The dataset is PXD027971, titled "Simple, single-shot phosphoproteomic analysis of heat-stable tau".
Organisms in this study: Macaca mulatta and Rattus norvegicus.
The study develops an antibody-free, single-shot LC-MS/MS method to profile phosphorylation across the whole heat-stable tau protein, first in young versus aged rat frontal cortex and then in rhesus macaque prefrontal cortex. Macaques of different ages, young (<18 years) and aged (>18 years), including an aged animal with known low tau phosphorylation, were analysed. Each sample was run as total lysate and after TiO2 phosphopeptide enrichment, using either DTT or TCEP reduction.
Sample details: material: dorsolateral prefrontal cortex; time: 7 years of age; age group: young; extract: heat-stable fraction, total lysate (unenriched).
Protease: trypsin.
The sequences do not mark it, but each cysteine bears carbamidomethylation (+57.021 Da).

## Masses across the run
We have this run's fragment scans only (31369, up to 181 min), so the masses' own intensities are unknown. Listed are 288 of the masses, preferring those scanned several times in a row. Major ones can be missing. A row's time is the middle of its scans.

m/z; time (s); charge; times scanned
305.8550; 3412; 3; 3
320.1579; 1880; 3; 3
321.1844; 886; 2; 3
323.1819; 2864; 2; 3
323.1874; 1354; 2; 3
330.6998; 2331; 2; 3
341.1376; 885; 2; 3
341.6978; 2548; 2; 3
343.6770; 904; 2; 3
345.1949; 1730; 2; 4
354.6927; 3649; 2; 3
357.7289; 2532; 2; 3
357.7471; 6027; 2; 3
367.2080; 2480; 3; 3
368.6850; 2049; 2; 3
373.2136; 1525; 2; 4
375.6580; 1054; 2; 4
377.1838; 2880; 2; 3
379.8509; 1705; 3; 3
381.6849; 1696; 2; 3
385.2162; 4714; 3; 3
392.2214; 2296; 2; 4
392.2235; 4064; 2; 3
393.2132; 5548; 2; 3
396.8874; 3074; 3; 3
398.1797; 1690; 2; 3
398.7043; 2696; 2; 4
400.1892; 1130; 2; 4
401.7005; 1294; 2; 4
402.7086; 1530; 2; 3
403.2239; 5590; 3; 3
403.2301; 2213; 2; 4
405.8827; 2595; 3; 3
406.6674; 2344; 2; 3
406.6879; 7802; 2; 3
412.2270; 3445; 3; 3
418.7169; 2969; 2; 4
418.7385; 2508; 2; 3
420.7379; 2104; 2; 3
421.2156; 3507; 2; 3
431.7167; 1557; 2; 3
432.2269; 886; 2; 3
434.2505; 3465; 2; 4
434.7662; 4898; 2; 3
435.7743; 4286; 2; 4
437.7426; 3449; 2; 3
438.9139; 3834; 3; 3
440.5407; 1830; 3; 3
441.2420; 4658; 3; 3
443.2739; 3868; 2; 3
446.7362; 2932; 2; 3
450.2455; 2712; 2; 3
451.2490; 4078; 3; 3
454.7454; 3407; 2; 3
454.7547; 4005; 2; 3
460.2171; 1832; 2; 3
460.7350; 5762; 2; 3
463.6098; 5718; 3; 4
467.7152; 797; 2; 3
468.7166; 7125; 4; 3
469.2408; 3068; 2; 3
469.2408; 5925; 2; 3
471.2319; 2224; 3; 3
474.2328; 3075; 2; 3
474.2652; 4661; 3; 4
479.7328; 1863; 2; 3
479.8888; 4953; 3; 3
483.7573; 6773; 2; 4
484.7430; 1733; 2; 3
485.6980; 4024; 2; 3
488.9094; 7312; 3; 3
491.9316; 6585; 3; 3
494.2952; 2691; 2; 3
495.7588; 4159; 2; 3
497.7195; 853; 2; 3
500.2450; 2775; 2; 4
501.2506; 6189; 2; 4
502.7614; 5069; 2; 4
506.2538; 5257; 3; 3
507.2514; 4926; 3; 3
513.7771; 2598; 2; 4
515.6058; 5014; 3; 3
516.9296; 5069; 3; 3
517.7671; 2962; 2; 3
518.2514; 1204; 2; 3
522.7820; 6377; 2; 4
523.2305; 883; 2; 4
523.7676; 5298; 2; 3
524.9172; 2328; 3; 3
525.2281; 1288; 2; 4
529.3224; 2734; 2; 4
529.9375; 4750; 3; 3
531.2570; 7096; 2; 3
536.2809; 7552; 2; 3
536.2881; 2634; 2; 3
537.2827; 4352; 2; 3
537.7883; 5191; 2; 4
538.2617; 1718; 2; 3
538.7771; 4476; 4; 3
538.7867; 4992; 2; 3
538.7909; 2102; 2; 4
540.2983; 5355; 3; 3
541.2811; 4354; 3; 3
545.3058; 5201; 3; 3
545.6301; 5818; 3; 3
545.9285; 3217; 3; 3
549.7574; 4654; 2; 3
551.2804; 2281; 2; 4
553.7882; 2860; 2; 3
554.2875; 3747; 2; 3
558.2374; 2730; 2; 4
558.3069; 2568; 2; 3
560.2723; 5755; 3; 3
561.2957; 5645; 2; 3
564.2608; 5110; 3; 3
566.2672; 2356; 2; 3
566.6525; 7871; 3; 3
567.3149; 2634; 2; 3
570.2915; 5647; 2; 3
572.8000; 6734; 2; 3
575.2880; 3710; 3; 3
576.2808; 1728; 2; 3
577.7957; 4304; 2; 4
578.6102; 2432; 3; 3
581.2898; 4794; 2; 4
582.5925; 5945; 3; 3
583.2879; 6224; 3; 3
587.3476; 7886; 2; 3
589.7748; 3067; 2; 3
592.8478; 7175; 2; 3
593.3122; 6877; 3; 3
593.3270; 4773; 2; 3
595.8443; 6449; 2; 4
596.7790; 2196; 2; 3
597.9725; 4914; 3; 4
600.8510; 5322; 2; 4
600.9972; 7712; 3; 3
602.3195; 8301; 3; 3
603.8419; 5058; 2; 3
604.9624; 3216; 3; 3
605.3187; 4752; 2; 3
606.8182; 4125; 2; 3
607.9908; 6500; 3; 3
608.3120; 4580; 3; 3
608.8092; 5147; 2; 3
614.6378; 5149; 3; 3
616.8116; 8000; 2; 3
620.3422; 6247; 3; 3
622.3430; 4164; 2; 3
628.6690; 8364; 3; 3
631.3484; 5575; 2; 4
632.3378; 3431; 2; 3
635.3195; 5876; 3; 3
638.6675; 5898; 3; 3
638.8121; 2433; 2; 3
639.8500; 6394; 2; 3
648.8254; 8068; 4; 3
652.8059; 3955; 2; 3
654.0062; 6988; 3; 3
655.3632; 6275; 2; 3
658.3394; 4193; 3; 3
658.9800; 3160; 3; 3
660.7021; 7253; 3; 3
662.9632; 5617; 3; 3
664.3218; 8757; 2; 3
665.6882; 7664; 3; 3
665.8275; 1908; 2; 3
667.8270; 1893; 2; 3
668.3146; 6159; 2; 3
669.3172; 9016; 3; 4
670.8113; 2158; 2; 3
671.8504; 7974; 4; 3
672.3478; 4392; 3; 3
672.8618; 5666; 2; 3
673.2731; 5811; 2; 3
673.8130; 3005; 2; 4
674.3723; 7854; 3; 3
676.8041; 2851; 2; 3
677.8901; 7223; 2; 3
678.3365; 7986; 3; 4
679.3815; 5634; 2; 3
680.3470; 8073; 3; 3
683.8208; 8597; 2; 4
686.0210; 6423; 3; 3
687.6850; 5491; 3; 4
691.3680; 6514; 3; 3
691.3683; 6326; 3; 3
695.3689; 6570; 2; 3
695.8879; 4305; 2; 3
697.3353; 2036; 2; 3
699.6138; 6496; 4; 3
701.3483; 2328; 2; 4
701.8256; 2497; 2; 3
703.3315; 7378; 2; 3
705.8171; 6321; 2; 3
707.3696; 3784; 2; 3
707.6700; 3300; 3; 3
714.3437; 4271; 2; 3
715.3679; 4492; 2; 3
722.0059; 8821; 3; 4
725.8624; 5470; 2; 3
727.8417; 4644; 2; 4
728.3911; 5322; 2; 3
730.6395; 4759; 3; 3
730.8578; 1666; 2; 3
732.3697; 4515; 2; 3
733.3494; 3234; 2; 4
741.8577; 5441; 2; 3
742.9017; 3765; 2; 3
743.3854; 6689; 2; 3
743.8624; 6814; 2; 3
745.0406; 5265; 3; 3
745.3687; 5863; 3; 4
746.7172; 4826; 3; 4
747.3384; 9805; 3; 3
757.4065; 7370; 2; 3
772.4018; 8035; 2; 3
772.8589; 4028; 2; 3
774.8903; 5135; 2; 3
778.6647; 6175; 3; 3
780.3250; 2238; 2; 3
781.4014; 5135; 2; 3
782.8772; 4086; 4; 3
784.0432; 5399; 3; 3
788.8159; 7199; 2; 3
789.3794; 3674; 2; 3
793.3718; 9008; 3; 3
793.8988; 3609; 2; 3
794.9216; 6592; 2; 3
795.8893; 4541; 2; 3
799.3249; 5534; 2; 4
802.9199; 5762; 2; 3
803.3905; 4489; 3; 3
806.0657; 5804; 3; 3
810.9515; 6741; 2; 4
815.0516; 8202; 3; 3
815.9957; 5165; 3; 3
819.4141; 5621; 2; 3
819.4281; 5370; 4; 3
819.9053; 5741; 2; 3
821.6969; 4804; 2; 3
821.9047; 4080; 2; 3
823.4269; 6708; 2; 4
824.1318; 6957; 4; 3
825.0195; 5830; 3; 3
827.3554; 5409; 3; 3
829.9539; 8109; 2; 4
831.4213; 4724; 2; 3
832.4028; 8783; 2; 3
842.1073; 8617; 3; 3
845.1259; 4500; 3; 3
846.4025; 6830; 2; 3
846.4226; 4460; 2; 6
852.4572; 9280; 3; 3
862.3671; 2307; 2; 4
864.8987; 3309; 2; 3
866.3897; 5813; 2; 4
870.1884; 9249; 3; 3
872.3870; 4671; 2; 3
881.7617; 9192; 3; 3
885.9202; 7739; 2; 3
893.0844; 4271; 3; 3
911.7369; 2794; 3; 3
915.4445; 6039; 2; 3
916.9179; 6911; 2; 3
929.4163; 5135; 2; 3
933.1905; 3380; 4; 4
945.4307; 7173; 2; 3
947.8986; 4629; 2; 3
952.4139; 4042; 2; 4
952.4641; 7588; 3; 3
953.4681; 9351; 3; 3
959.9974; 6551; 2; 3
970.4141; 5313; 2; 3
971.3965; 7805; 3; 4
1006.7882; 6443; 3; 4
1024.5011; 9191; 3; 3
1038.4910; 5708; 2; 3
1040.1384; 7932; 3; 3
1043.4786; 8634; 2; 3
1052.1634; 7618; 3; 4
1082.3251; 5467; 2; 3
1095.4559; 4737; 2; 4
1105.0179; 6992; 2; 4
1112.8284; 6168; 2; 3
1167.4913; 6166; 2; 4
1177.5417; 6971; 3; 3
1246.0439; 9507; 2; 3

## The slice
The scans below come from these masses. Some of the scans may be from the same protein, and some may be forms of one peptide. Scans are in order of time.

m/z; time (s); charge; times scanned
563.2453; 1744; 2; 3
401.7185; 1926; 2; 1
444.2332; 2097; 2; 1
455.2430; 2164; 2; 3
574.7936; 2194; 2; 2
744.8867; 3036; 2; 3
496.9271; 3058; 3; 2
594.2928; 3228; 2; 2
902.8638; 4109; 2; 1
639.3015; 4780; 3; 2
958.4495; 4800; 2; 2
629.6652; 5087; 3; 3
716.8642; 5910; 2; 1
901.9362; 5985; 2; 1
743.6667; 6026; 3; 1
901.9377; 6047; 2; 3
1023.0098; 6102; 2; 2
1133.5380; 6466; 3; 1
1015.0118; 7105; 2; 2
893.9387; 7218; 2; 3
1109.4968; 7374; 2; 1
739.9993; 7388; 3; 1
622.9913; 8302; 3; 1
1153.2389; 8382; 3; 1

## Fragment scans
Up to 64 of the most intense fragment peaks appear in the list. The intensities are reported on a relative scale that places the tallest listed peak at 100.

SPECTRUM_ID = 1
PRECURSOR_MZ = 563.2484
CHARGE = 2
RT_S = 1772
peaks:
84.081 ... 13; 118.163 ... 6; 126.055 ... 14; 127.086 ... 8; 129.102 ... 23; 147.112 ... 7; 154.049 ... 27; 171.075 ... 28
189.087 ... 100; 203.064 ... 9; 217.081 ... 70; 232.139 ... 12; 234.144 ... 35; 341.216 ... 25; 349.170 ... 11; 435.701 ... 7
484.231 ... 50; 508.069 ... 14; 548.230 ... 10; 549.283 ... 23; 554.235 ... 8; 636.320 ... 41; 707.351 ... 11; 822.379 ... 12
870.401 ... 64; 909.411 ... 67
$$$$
Putative peptide: SESDASSLDSK (0.99)
From: Ankyrin-2 (EGK_16033, G7MRU2)
Annotated peaks:
mz,ion
84.081,Imm-K-NH3
129.102,y1-H2O
147.112,y1
189.087,a2
203.064,internal SD
217.081,b2
234.144,y2
349.170,y3
549.283,y5
554.235,prec-H2O++
636.320,y6
707.351,y7
822.379,y8
909.411,y9

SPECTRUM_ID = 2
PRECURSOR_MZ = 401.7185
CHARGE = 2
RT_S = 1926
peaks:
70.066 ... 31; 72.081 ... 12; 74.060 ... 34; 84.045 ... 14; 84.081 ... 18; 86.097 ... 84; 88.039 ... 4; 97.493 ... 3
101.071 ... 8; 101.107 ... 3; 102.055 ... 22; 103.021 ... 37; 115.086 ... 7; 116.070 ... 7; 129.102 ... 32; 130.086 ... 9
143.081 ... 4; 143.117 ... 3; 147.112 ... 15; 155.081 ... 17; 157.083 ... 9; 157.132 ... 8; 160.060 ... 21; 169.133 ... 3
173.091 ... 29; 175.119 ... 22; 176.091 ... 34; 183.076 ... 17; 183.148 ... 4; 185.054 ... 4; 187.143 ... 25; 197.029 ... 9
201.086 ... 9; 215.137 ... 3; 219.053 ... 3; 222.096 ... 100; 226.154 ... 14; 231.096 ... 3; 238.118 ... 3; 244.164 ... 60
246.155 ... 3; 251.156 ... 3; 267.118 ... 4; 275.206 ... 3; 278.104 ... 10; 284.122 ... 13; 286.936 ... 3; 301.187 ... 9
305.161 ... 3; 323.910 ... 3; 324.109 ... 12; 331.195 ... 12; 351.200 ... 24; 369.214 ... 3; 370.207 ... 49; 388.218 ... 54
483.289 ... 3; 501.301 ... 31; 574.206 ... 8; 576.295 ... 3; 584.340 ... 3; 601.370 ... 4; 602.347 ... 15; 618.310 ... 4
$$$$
Putative peptide: EATLGSPK (0.99)
From: Ankyrin-2 (EGK_16033, G7MRU2)
Annotated peaks:
mz,ion
70.066,Imm-P
74.060,Imm-T
84.045,Imm-E-H2O
84.081,Imm-K-NH3
86.097,Imm-L/I
101.107,Imm-K
102.055,a1
129.102,y1-H2O
130.086,y1-NH3
147.112,y1
173.091,a2
183.076,b2-H2O
187.143,internal TL-CO
201.086,b2
215.137,internal TL
226.154,y2-H2O
244.164,y2
251.156,y5++
284.122,b3-H2O
331.195,y3
370.207,y4-H2O
388.218,y4
483.289,y5-H2O
501.301,y5
584.340,y6-H2O
602.347,y6

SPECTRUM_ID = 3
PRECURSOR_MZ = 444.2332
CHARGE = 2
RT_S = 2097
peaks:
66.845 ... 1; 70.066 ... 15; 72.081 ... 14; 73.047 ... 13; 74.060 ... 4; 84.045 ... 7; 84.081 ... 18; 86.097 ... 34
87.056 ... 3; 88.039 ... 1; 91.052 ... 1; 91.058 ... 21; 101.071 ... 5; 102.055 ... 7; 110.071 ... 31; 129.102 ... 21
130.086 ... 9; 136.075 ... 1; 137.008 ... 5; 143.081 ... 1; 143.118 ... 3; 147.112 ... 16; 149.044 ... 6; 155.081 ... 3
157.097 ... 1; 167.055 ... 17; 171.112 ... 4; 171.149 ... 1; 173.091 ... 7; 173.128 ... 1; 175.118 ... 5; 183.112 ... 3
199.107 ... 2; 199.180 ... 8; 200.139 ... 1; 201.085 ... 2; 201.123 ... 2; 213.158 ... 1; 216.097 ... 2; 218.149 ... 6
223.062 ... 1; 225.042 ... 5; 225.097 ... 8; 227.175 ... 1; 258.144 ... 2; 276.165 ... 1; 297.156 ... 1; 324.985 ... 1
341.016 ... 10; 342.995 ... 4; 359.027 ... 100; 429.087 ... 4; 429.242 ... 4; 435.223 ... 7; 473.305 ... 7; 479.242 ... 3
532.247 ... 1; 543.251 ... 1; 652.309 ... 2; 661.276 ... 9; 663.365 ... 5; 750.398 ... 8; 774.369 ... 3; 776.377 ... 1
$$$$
Putative peptide: HSALSSSAK (0.99)
From: Ankyrin-2 (EGK_16033, G7MRU2)
Annotated peaks:
mz,ion
84.081,Imm-K-NH3
86.097,Imm-L/I
110.071,Imm-H
129.102,y1-H2O
130.086,y1-NH3
147.112,y1
200.139,y2-H2O
201.123,y2-NH3
218.149,y2
225.097,b2
435.223,prec-H2O++
479.242,y5
663.365,y7
750.398,y8

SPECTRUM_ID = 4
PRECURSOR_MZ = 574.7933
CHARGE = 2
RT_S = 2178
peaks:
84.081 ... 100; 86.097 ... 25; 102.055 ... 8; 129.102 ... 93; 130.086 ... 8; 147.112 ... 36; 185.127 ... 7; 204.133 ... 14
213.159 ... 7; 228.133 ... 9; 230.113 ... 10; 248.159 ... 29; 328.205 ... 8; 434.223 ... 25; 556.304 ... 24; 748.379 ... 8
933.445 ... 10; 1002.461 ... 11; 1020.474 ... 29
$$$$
Putative peptide: KSEEQIGETK (0.99)
From: Ankyrin-2 (EGK_16033, G7MRU2)
Annotated peaks:
mz,ion
84.081,Imm-K-NH3
86.097,Imm-L/I
102.055,Imm-E
129.102,y1-H2O
130.086,y1-NH3
147.112,y1
248.159,y2
434.223,y4
933.445,y8
1002.461,b9
1020.474,y9

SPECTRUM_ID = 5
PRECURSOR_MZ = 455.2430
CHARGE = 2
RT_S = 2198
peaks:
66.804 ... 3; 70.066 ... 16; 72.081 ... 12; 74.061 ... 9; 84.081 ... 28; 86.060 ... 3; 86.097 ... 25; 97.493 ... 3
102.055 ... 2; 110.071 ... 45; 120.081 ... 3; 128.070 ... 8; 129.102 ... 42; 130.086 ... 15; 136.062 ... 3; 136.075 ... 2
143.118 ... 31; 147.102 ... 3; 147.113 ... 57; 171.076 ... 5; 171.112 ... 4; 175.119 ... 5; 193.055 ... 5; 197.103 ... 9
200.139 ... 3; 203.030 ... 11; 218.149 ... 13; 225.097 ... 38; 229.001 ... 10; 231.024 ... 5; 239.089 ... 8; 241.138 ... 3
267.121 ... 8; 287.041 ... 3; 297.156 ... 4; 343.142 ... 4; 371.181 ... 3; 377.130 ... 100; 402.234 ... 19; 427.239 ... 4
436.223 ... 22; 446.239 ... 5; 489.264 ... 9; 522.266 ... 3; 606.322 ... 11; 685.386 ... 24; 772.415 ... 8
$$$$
Putative peptide: HSPVSPSAK (0.99)
From: Ankyrin-2 (EGK_16033, G7MRU2)
Annotated peaks:
mz,ion
70.066,Imm-P
72.081,Imm-V
84.081,Imm-K-NH3
110.071,Imm-H
129.102,y1-H2O
130.086,y1-NH3
147.113,y1
197.103,a2
200.139,y2-H2O
218.149,y2
225.097,b2
402.234,y4
446.239,prec-H2O++
489.264,y5
685.386,y7
772.415,y8

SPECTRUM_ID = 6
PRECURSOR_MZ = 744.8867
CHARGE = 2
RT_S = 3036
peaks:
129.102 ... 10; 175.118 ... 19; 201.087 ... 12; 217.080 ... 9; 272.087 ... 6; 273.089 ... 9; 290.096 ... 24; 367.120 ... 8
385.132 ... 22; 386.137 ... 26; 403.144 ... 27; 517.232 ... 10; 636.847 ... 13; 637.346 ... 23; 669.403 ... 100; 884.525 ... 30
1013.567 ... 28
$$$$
Putative peptide: TDTGTESKPQGVIR (0.90)
From: Ankyrin-2 (EGK_16033, G7MRU2)
Annotated peaks:
mz,ion
175.118,y1
217.080,b2
636.847,y12++
669.403,y6
884.525,y8
1013.567,y9

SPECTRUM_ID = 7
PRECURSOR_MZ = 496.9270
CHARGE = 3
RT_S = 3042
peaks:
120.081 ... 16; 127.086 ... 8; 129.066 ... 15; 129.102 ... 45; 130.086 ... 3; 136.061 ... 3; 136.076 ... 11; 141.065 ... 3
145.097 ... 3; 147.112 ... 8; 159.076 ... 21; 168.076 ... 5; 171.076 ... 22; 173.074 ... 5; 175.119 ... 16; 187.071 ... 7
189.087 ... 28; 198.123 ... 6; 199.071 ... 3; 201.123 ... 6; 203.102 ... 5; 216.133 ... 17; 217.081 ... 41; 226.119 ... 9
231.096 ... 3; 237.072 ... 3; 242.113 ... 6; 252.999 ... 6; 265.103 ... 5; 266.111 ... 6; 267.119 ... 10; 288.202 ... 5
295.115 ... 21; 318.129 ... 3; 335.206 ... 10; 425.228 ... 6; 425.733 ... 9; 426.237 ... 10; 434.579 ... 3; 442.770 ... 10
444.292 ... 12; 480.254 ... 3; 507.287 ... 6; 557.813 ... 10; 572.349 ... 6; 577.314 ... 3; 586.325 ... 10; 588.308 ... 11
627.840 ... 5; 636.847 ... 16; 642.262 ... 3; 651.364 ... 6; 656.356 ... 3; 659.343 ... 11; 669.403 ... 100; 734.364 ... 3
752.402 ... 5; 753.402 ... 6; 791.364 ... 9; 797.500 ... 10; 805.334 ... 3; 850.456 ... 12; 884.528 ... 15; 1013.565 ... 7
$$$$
The same neutral mass as scan 6, at another charge and at about the same time. Shared peaks include that scan's b2, y1, y6, y8, y9 and y12++.
Putative peptide: TDTGTESKPQGVIR (0.99)
From: Ankyrin-2 (EGK_16033, G7MRU2)
Annotated peaks:
mz,ion
141.065,internal TG-H2O
159.076,internal TG
175.119,y1
189.087,a2
198.123,internal PQ-CO
199.071,b2-H2O
203.102,internal TE-CO
216.133,internal SK
217.081,b2
226.119,internal PQ
231.096,internal TE
288.202,y2
318.129,b3
335.206,y6++
442.770,y8++
444.292,y4
507.287,y9++
557.813,y10++
572.349,y5
577.314,y11-H2O++
586.325,y11++
627.840,y12-H2O++
636.847,y12++
669.403,y6
797.500,y7
884.528,y8
1013.565,y9

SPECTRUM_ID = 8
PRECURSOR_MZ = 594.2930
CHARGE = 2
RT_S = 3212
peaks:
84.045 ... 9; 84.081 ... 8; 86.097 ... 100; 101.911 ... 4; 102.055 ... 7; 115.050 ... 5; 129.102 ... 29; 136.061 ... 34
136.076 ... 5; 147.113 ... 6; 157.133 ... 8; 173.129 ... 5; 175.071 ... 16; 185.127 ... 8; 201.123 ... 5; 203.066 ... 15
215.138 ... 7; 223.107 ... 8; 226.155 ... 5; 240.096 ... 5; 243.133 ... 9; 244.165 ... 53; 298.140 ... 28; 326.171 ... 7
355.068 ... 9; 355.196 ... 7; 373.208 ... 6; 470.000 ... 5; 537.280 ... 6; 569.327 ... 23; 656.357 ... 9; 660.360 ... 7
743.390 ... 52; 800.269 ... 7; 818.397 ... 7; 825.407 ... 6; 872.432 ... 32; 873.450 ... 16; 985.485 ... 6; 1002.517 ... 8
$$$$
Putative peptide: DSLESSPVEPK (0.99)
From: Ankyrin-2 (EGK_16033, G7MRU2)
Annotated peaks:
mz,ion
84.045,Imm-E-H2O
84.081,Imm-K-NH3
86.097,Imm-L/I
102.055,Imm-E
129.102,y1-H2O
147.113,y1
173.129,internal SL-CO
175.071,a2
201.123,internal SL
203.066,b2
215.138,internal LE-CO
226.155,y2-H2O
243.133,internal LE
244.165,y2
298.140,b3-H2O
326.171,internal PVE
355.196,y3-H2O
373.208,y3
569.327,y5
656.357,y6
743.390,y7
872.432,y8

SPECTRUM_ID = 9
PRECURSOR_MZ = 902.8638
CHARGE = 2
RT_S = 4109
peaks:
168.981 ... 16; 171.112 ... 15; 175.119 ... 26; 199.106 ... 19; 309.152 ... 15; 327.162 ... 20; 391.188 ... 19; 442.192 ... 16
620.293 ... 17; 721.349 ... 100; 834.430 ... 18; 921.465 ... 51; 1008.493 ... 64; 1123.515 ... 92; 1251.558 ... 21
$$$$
Putative peptide: DCPT[+79.9663]QDSSITTQTDR (0.90)
From: Ankyrin-2 (EGK_16033, G7MRU2)
Annotated peaks:
mz,ion
175.119,y1
391.188,y3
620.293,y5
721.349,y6
834.430,y7
921.465,y8
1008.493,y9
1123.515,y10
1251.558,y11

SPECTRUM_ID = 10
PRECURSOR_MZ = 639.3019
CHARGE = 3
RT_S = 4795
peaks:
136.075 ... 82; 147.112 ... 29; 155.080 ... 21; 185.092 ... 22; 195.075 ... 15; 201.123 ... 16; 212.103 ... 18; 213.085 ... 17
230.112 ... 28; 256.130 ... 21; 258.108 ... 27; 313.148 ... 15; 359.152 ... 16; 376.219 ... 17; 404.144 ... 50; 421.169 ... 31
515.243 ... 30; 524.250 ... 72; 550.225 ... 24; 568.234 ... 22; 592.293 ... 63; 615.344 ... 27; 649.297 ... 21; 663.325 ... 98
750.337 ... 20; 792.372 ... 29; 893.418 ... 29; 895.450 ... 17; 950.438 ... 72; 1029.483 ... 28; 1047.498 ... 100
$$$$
Putative peptide: QEYFVTTPGTEASETQK (0.99)
From: Ankyrin-2 (EGK_16033, G7MRU2)
Annotated peaks:
mz,ion
136.075,Imm-Y
147.112,y1
155.080,internal PG
201.123,internal VT
230.112,a2
256.130,internal TPG
258.108,b2
376.219,y3
404.144,b3-NH3
421.169,b3
515.243,y10-H2O++
524.250,y10++
550.225,b4-H2O
568.234,b4
592.293,y5
649.297,b5-H2O
663.325,y6
750.337,b6-H2O
792.372,y7
893.418,y8
950.438,y9
1029.483,y10-H2O
1047.498,y10

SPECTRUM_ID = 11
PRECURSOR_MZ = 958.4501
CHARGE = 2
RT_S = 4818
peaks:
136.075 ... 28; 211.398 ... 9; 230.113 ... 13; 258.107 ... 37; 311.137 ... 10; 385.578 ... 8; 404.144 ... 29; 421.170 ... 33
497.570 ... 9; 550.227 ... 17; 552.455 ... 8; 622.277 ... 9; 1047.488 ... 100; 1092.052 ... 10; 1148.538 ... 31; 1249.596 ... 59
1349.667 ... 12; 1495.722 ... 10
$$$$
The same neutral mass as scan 10, in a different charge state and at about the same time. Shared peaks include scan 10's b2, b3 and y10.
Putative peptide: QEYFVTTPGTEASETQK (0.90)
From: Ankyrin-2 (EGK_16033, G7MRU2)
Annotated peaks:
mz,ion
136.075,Imm-Y
230.113,a2
258.107,b2
311.137,internal YF
404.144,b3-NH3
421.170,b3
550.227,b4-H2O
1047.488,y10
1148.538,y11
1249.596,y12
1495.722,y14

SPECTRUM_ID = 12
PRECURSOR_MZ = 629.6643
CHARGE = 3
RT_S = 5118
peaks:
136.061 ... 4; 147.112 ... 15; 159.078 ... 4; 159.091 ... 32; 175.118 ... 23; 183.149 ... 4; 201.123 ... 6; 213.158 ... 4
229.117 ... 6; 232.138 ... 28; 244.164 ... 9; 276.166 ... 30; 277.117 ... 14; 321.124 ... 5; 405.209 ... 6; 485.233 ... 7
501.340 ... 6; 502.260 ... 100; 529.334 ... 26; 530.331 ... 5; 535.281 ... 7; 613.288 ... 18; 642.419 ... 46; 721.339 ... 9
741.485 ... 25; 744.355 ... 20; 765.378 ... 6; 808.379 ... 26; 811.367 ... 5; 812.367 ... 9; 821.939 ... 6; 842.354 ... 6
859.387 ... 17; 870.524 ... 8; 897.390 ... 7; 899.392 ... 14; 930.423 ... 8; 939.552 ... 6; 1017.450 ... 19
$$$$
Putative peptide: KTSLVIVESADNQPETR (0.99)
From: Ankyrin-2 (EGK_16033, G7MRU2)
Annotated peaks:
mz,ion
175.118,y1
201.123,internal SL
213.158,internal LV
229.117,internal VE
276.166,y2
405.209,y3
485.233,y4-NH3
501.340,a5
502.260,y4
529.334,b5
613.288,y5-NH3
642.419,b6
741.485,b7
744.355,y6
842.354,y7-NH3
859.387,y7
870.524,b8
930.423,y8
939.552,b9-H2O
1017.450,y9

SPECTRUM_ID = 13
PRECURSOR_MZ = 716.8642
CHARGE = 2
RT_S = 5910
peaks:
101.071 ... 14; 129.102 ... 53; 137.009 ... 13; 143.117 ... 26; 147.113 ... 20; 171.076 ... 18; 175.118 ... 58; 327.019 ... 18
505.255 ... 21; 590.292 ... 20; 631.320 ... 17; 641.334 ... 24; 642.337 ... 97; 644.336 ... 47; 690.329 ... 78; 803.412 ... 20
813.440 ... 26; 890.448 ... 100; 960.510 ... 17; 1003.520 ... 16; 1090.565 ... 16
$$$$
Putative peptide: GLDGSLSIGQGMAAR (0.50) or GIDGSLSIGQGMAAR (0.50)
The sequence fits with Ile and with Leu.
From: Cyclin-dependent kinase-like 5 (CDKL5, A0A1D5RJM3)
Annotated peaks, taking the likeliest candidate:
mz,ion
101.071,Imm-Q
143.117,a2
175.118,y1
505.255,y5
690.329,y7
803.412,y8
890.448,y9
1003.520,y10
1090.565,y11

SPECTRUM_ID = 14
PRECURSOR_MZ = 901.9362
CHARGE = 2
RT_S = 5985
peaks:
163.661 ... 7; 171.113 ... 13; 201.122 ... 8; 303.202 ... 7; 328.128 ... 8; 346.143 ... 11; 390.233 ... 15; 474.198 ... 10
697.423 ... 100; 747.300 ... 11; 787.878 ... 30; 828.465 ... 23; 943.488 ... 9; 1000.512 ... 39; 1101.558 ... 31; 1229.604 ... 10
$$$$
Putative peptide: DLPTM[+15.9949]QTGDMPPLSGVK (0.99)
From: Ankyrin-2 (EGK_16033, G7MRU2)
Annotated peaks:
mz,ion
201.122,a2
303.202,y3
346.143,internal PTM[+15.9949]
390.233,y4
474.198,internal PTM[+15.9949]Q
697.423,y7
787.878,y15++
828.465,y8
943.488,y9
1000.512,y10
1101.558,y11

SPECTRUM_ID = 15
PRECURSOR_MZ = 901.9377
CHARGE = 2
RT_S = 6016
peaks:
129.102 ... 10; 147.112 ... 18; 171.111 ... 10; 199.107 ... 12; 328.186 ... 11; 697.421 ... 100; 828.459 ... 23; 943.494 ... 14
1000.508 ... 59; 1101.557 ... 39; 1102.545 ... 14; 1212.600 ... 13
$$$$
The same precursor as scan 14. Shared peaks include that scan's y7, y8, y9, y10 and y11.
Putative peptide: DLPTM[+15.9949]QTGDMPPLSGVK (0.90)
From: Ankyrin-2 (EGK_16033, G7MRU2)
Annotated peaks:
mz,ion
129.102,y1-H2O
147.112,y1
171.111,internal PT-CO
199.107,internal PT
697.421,y7
828.459,y8
943.494,y9
1000.508,y10
1101.557,y11

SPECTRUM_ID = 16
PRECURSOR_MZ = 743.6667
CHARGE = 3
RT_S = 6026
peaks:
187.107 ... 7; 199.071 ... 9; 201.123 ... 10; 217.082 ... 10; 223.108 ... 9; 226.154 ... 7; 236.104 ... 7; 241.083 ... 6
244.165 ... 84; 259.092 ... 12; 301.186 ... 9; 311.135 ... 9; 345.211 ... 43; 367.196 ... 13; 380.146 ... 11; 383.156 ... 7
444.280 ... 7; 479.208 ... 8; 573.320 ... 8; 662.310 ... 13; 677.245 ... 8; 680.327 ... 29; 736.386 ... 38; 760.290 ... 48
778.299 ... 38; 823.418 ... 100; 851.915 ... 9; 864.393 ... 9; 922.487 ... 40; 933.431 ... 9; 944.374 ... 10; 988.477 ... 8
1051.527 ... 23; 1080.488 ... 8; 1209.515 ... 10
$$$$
Putative peptide: S[+79.9663]PLSPDTPSSEEVSYEVTPK (0.65) or SPLS[+79.9663]PDTPSSEEVSYEVTPK (0.35)
Too few site-determining ions to place the modification firmly.
From: Ankyrin-2 (EGK_16033, G7MRU2)
Annotated peaks, taking the likeliest candidate:
mz,ion
187.107,internal VS
199.071,internal DT-H2O
201.123,internal LS
217.082,internal DT
226.154,y2-H2O
241.083,internal EE-H2O
244.165,y2
259.092,internal EE
345.211,y3
367.196,b4-H3PO4
380.146,internal SYE
444.280,y4
479.208,internal EVSY
573.320,y5
680.327,b7-H3PO4
736.386,y6
760.290,b7-H2O
778.299,b7
823.418,y7
922.487,y8
944.374,b9-H2O
1051.527,y9
1080.488,b11-H3PO4
1209.515,b12-H3PO4

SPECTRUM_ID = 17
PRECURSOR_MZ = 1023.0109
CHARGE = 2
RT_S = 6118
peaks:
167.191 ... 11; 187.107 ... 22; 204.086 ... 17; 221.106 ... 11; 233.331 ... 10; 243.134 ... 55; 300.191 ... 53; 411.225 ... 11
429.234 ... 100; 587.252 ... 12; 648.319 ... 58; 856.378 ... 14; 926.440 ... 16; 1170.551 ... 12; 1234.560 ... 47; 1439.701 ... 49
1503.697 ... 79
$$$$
Putative peptide: SVIEIPTAPM[+15.9949]ENVPSTESK (0.90)
From: Ankyrin-2 (EGK_16033, G7MRU2)
Annotated peaks:
mz,ion
187.107,b2
243.134,internal IE
300.191,b3
411.225,b4-H2O
429.234,b4
587.252,internal PM[+15.9949]ENV
648.319,y6
1234.560,y11
1439.701,y14-CH4SO
1503.697,y14

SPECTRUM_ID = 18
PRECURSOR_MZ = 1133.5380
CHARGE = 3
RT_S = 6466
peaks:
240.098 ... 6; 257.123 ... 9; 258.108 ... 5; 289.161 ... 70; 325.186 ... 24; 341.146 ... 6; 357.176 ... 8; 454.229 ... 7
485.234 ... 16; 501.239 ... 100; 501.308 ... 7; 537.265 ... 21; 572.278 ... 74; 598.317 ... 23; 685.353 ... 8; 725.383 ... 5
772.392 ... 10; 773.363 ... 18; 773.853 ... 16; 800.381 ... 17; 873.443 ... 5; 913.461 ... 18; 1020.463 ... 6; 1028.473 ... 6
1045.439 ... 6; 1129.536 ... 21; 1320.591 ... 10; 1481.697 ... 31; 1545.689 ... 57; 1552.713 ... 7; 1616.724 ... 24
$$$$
Putative peptide: VEQQLSDLDTPVQETVAPQGQDM[+15.9949]TSIAPDNR (0.99)
From: Ankyrin-2 (EGK_16033, G7MRU2)
Annotated peaks:
mz,ion
240.098,internal EQ-H2O
257.123,internal QQ
258.108,internal EQ
289.161,y2
325.186,internal PVQ
357.176,b3
454.229,internal PVQE
485.234,b4
501.239,y4
572.278,y5
598.317,b5
685.353,b6
772.392,y7
800.381,b7
873.443,y8
913.461,b8
1020.463,y9
1028.473,b9
1129.536,b10
1320.591,y12
1481.697,y14-CH4SO
1545.689,y14
1616.724,y15

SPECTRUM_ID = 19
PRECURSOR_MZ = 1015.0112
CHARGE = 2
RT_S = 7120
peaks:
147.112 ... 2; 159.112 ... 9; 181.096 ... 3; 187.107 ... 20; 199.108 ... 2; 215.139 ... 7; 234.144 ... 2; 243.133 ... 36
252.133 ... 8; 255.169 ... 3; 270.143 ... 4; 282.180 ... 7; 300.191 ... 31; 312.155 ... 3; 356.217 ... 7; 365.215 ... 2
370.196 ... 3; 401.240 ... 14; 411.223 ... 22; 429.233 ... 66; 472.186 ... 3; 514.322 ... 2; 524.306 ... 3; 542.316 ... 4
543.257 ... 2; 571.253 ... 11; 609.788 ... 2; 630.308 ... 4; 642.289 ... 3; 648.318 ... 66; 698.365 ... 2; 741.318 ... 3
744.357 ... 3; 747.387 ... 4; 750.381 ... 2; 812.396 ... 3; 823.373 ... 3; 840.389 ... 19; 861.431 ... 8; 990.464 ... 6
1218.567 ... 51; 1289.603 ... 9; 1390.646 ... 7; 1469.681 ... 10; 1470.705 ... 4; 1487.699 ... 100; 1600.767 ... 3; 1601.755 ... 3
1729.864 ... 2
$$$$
Compared with scan 17, the neutral mass is about 16.00 Da lighter. Recurring here: scan 17's b2, b3, b4 and y6. Moved by the same mass: that scan's y11 to 1218.567, y14 to 1487.699.
Putative peptide: SVIEIPTAPMENVPSTESK (0.99)
From: Ankyrin-2 (EGK_16033, G7MRU2)
Annotated peaks:
mz,ion
147.112,y1
159.112,a2
181.096,internal PT-H2O
187.107,b2
199.108,internal PT
215.139,internal IE-CO
234.144,y2
243.133,internal IE
252.133,internal PTA-H2O
270.143,internal PTA
282.180,b3-H2O
300.191,b3
356.217,internal IEI
401.240,a4
411.223,b4-H2O
429.233,b4
472.186,internal PMEN
514.322,a5
524.306,b5-H2O
542.316,b5
571.253,internal PMENV
609.788,y11++
630.308,y6-H2O
648.318,y6
744.357,y14++
747.387,y7
861.431,y8
990.464,y9
1218.567,y11
1289.603,y12
1390.646,y13
1469.681,y14-H2O
1487.699,y14
1600.767,y15

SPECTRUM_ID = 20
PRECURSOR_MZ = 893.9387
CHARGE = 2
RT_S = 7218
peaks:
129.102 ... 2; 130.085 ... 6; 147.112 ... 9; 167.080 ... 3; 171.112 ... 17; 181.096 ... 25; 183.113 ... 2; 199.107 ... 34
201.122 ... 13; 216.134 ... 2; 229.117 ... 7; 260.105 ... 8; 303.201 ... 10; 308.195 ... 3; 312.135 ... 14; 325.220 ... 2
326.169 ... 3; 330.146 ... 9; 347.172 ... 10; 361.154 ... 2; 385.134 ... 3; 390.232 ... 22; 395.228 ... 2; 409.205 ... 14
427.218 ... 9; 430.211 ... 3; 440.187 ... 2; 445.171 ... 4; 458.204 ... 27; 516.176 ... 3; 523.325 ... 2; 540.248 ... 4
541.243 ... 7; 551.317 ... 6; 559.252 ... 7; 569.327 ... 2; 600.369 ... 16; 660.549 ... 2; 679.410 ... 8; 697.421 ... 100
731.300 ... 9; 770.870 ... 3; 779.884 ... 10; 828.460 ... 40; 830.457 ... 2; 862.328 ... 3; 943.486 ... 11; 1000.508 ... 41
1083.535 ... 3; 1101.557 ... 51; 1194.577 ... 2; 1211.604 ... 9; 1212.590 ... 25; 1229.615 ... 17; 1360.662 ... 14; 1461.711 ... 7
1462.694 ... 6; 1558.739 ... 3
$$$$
Against scan 14, this peptide measures about 15.99 Da lighter. The peaks in common include scan 14's y3, y4, y7, y8, y9, y10 and y11. Moved by the same mass, divided by the ion's charge: scan 14's y15++ to 779.884.
Putative peptide: DLPTMQTGDMPPLSGVK (0.99)
From: Ankyrin-2 (EGK_16033, G7MRU2)
Annotated peaks:
mz,ion
129.102,y1-H2O
130.085,y1-NH3
147.112,y1
171.112,internal PT-CO
181.096,internal PT-H2O
199.107,internal PT
201.122,a2
229.117,b2
260.105,internal MQ
303.201,y3
308.195,internal PPL
312.135,internal PTM-H2O
326.169,b3
330.146,internal PTM
361.154,internal TMQ
390.232,y4
395.228,internal PPLS
409.205,b4-H2O
427.218,b4
458.204,internal PTMQ
540.248,b5-H2O
551.317,internal PPLSGV
559.252,internal PTMQT
600.369,y6
679.410,y7-H2O
697.421,y7
770.870,y15-H2O++
779.884,y15++
828.460,y8
943.486,y9
1000.508,y10
1083.535,y11-H2O
1101.557,y11
1211.604,y12-H2O
1212.590,y12-NH3
1229.615,y12
1360.662,y13
1461.711,y14

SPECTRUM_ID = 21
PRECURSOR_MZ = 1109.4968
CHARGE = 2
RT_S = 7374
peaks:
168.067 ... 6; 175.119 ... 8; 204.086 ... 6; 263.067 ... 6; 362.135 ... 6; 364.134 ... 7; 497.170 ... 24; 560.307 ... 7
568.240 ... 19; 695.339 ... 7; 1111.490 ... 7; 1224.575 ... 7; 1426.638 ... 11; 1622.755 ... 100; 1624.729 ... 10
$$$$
Putative peptide: FSM[+15.9949]DVPVSDLAETDEIYDR (0.90)
From: Ankyrin-2 (EGK_16033, G7MRU2)
Annotated peaks:
mz,ion
175.119,y1
263.067,internal M[+15.9949]D
364.134,b3-H2O
497.170,b4
695.339,y5
1111.490,y9
1224.575,y10
1426.638,y12
1622.755,y14

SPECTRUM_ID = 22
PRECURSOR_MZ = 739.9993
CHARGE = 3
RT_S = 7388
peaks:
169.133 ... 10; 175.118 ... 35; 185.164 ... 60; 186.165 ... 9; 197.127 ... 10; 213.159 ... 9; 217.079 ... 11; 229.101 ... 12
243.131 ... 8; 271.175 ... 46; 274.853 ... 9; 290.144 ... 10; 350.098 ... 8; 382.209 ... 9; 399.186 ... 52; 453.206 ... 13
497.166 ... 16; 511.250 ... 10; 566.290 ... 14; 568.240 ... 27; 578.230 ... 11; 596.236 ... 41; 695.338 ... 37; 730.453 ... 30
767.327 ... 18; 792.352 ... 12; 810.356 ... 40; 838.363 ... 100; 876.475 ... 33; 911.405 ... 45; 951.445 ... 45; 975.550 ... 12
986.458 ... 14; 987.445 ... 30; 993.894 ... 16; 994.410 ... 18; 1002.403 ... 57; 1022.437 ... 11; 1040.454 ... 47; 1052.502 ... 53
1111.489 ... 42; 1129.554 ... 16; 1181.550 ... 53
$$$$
Same neutral mass as scan 21, in a different charge state and at about the same time. The peaks in common include scan 21's b4, y1, y5 and y9.
Putative peptide: FSM[+15.9949]DVPVSDLAETDEIYDR (0.99)
From: Ankyrin-2 (EGK_16033, G7MRU2)
Annotated peaks:
mz,ion
175.118,y1
290.144,y2
350.098,internal SM[+15.9949]D
399.186,internal PVSD
453.206,y3
497.166,b4
566.290,y4
568.240,a5
578.230,b5-H2O
596.236,b5
695.338,y5
792.352,b7
810.356,y6
911.405,y7
994.410,b9
1022.437,y8-H2O
1040.454,y8
1111.489,y9

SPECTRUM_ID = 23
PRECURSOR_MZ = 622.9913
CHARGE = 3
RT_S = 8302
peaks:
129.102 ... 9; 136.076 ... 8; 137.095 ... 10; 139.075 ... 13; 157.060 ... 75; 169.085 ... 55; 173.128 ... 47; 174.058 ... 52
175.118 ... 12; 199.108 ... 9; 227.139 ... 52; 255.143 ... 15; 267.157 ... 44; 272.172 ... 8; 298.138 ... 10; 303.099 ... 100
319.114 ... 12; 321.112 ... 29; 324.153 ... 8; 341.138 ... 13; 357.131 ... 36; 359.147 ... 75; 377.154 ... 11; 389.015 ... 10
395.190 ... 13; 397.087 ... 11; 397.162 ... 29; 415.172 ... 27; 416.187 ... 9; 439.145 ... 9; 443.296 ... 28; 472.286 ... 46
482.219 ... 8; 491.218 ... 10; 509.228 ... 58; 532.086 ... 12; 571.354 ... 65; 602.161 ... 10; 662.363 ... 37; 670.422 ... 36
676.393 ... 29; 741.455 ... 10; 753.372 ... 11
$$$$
Putative peptide: [+42.0106]-MELQPPEASTAVVSIPR (0.99)
From: Amino acid transporter heavy chain SLC3A2 (EGK_06090, G7NCR8)
Annotated peaks:
mz,ion
174.058,b1
175.118,y1
255.143,y2-NH3
272.172,y2
298.138,internal PEA
303.099,b2
324.153,internal PPE
395.190,internal PPEA
416.187,b3
472.286,y4
482.219,internal PPEAS
571.354,y5
662.363,y13++
670.422,y6
741.455,y7

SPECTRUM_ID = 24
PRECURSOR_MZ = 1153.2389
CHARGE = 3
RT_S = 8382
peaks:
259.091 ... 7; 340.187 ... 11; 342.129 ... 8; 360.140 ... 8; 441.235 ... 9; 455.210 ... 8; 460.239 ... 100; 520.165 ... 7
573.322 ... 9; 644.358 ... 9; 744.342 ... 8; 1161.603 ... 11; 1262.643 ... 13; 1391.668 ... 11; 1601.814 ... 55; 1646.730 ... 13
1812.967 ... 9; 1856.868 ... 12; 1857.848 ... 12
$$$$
Putative peptide: EETLSEDVKEGATGAEPLPLETSTESLALPESK (0.90)
From: Ankyrin-2 (EGK_16033, G7MRU2)
Annotated peaks:
mz,ion
259.091,b2
340.187,internal EPL
342.129,b3-H2O
360.140,b3
441.235,internal PLET
455.210,b4-H2O
460.239,y4
573.322,y5
644.358,y6
1161.603,y11
1262.643,y12
1601.814,y15
1646.730,b16
1856.868,b18

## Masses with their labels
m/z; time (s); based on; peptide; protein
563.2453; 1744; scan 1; SESDASSLDSK; Ankyrin-2 (G7MRU2)
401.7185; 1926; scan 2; EATLGSPK; Ankyrin-2 (G7MRU2)
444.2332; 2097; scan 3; HSALSSSAK; Ankyrin-2 (G7MRU2)
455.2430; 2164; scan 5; HSPVSPSAK; Ankyrin-2 (G7MRU2)
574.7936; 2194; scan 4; KSEEQIGETK; Ankyrin-2 (G7MRU2)
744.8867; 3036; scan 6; TDTGTESKPQGVIR; Ankyrin-2 (G7MRU2)
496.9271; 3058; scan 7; TDTGTESKPQGVIR; Ankyrin-2 (G7MRU2)
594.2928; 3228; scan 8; DSLESSPVEPK; Ankyrin-2 (G7MRU2)
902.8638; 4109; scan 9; DCPT[+79.9663]QDSSITTQTDR; Ankyrin-2 (G7MRU2)
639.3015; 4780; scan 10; QEYFVTTPGTEASETQK; Ankyrin-2 (G7MRU2)
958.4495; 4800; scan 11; QEYFVTTPGTEASETQK; Ankyrin-2 (G7MRU2)
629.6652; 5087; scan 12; KTSLVIVESADNQPETR; Ankyrin-2 (G7MRU2)
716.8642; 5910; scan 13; GLDGSLSIGQGMAAR (I or L uncertain); CDKL5
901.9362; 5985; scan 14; DLPTM[+15.9949]QTGDMPPLSGVK; Ankyrin-2 (G7MRU2)
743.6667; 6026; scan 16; S[+79.9663]PLSPDTPSSEEVSYEVTPK (site uncertain); Ankyrin-2 (G7MRU2)
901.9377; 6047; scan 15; DLPTM[+15.9949]QTGDMPPLSGVK; Ankyrin-2 (G7MRU2)
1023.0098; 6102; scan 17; SVIEIPTAPM[+15.9949]ENVPSTESK; Ankyrin-2 (G7MRU2)
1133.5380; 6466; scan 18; VEQQLSDLDTPVQETVAPQGQDM[+15.9949]TSIAPDNR; Ankyrin-2 (G7MRU2)
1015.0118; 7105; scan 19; SVIEIPTAPMENVPSTESK; Ankyrin-2 (G7MRU2)
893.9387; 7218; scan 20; DLPTMQTGDMPPLSGVK; Ankyrin-2 (G7MRU2)
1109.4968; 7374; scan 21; FSM[+15.9949]DVPVSDLAETDEIYDR; Ankyrin-2 (G7MRU2)
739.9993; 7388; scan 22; FSM[+15.9949]DVPVSDLAETDEIYDR; Ankyrin-2 (G7MRU2)
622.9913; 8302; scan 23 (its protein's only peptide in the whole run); [+42.0106]-MELQPPEASTAVVSIPR; Amino acid transporter heavy chain SLC3A2 (G7NCR8) (rests on one peptide)
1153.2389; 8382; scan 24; EETLSEDVKEGATGAEPLPLETSTESLALPESK; Ankyrin-2 (G7MRU2)

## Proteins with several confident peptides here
- Scans 1, 2, 3, 4, 5, 6, 7, 8, 9, 10, 11, 12, 14, 15, 16, 17, 18, 19, 20, 21, 22 and 24: 16 peptides of Ankyrin-2 (EGK_16033, G7MRU2). These scans cover residues 1811-1819, 1835-1843, 2234-2243, 2291-2298, 2372-2385, 2448-2458, 2515-2534, 2870-2903, 3121-3153, 3205-3221, 3264-3282, 3338-3368, 3371-3381, 3751-3767 and 3824-3840 of its 3938 residues.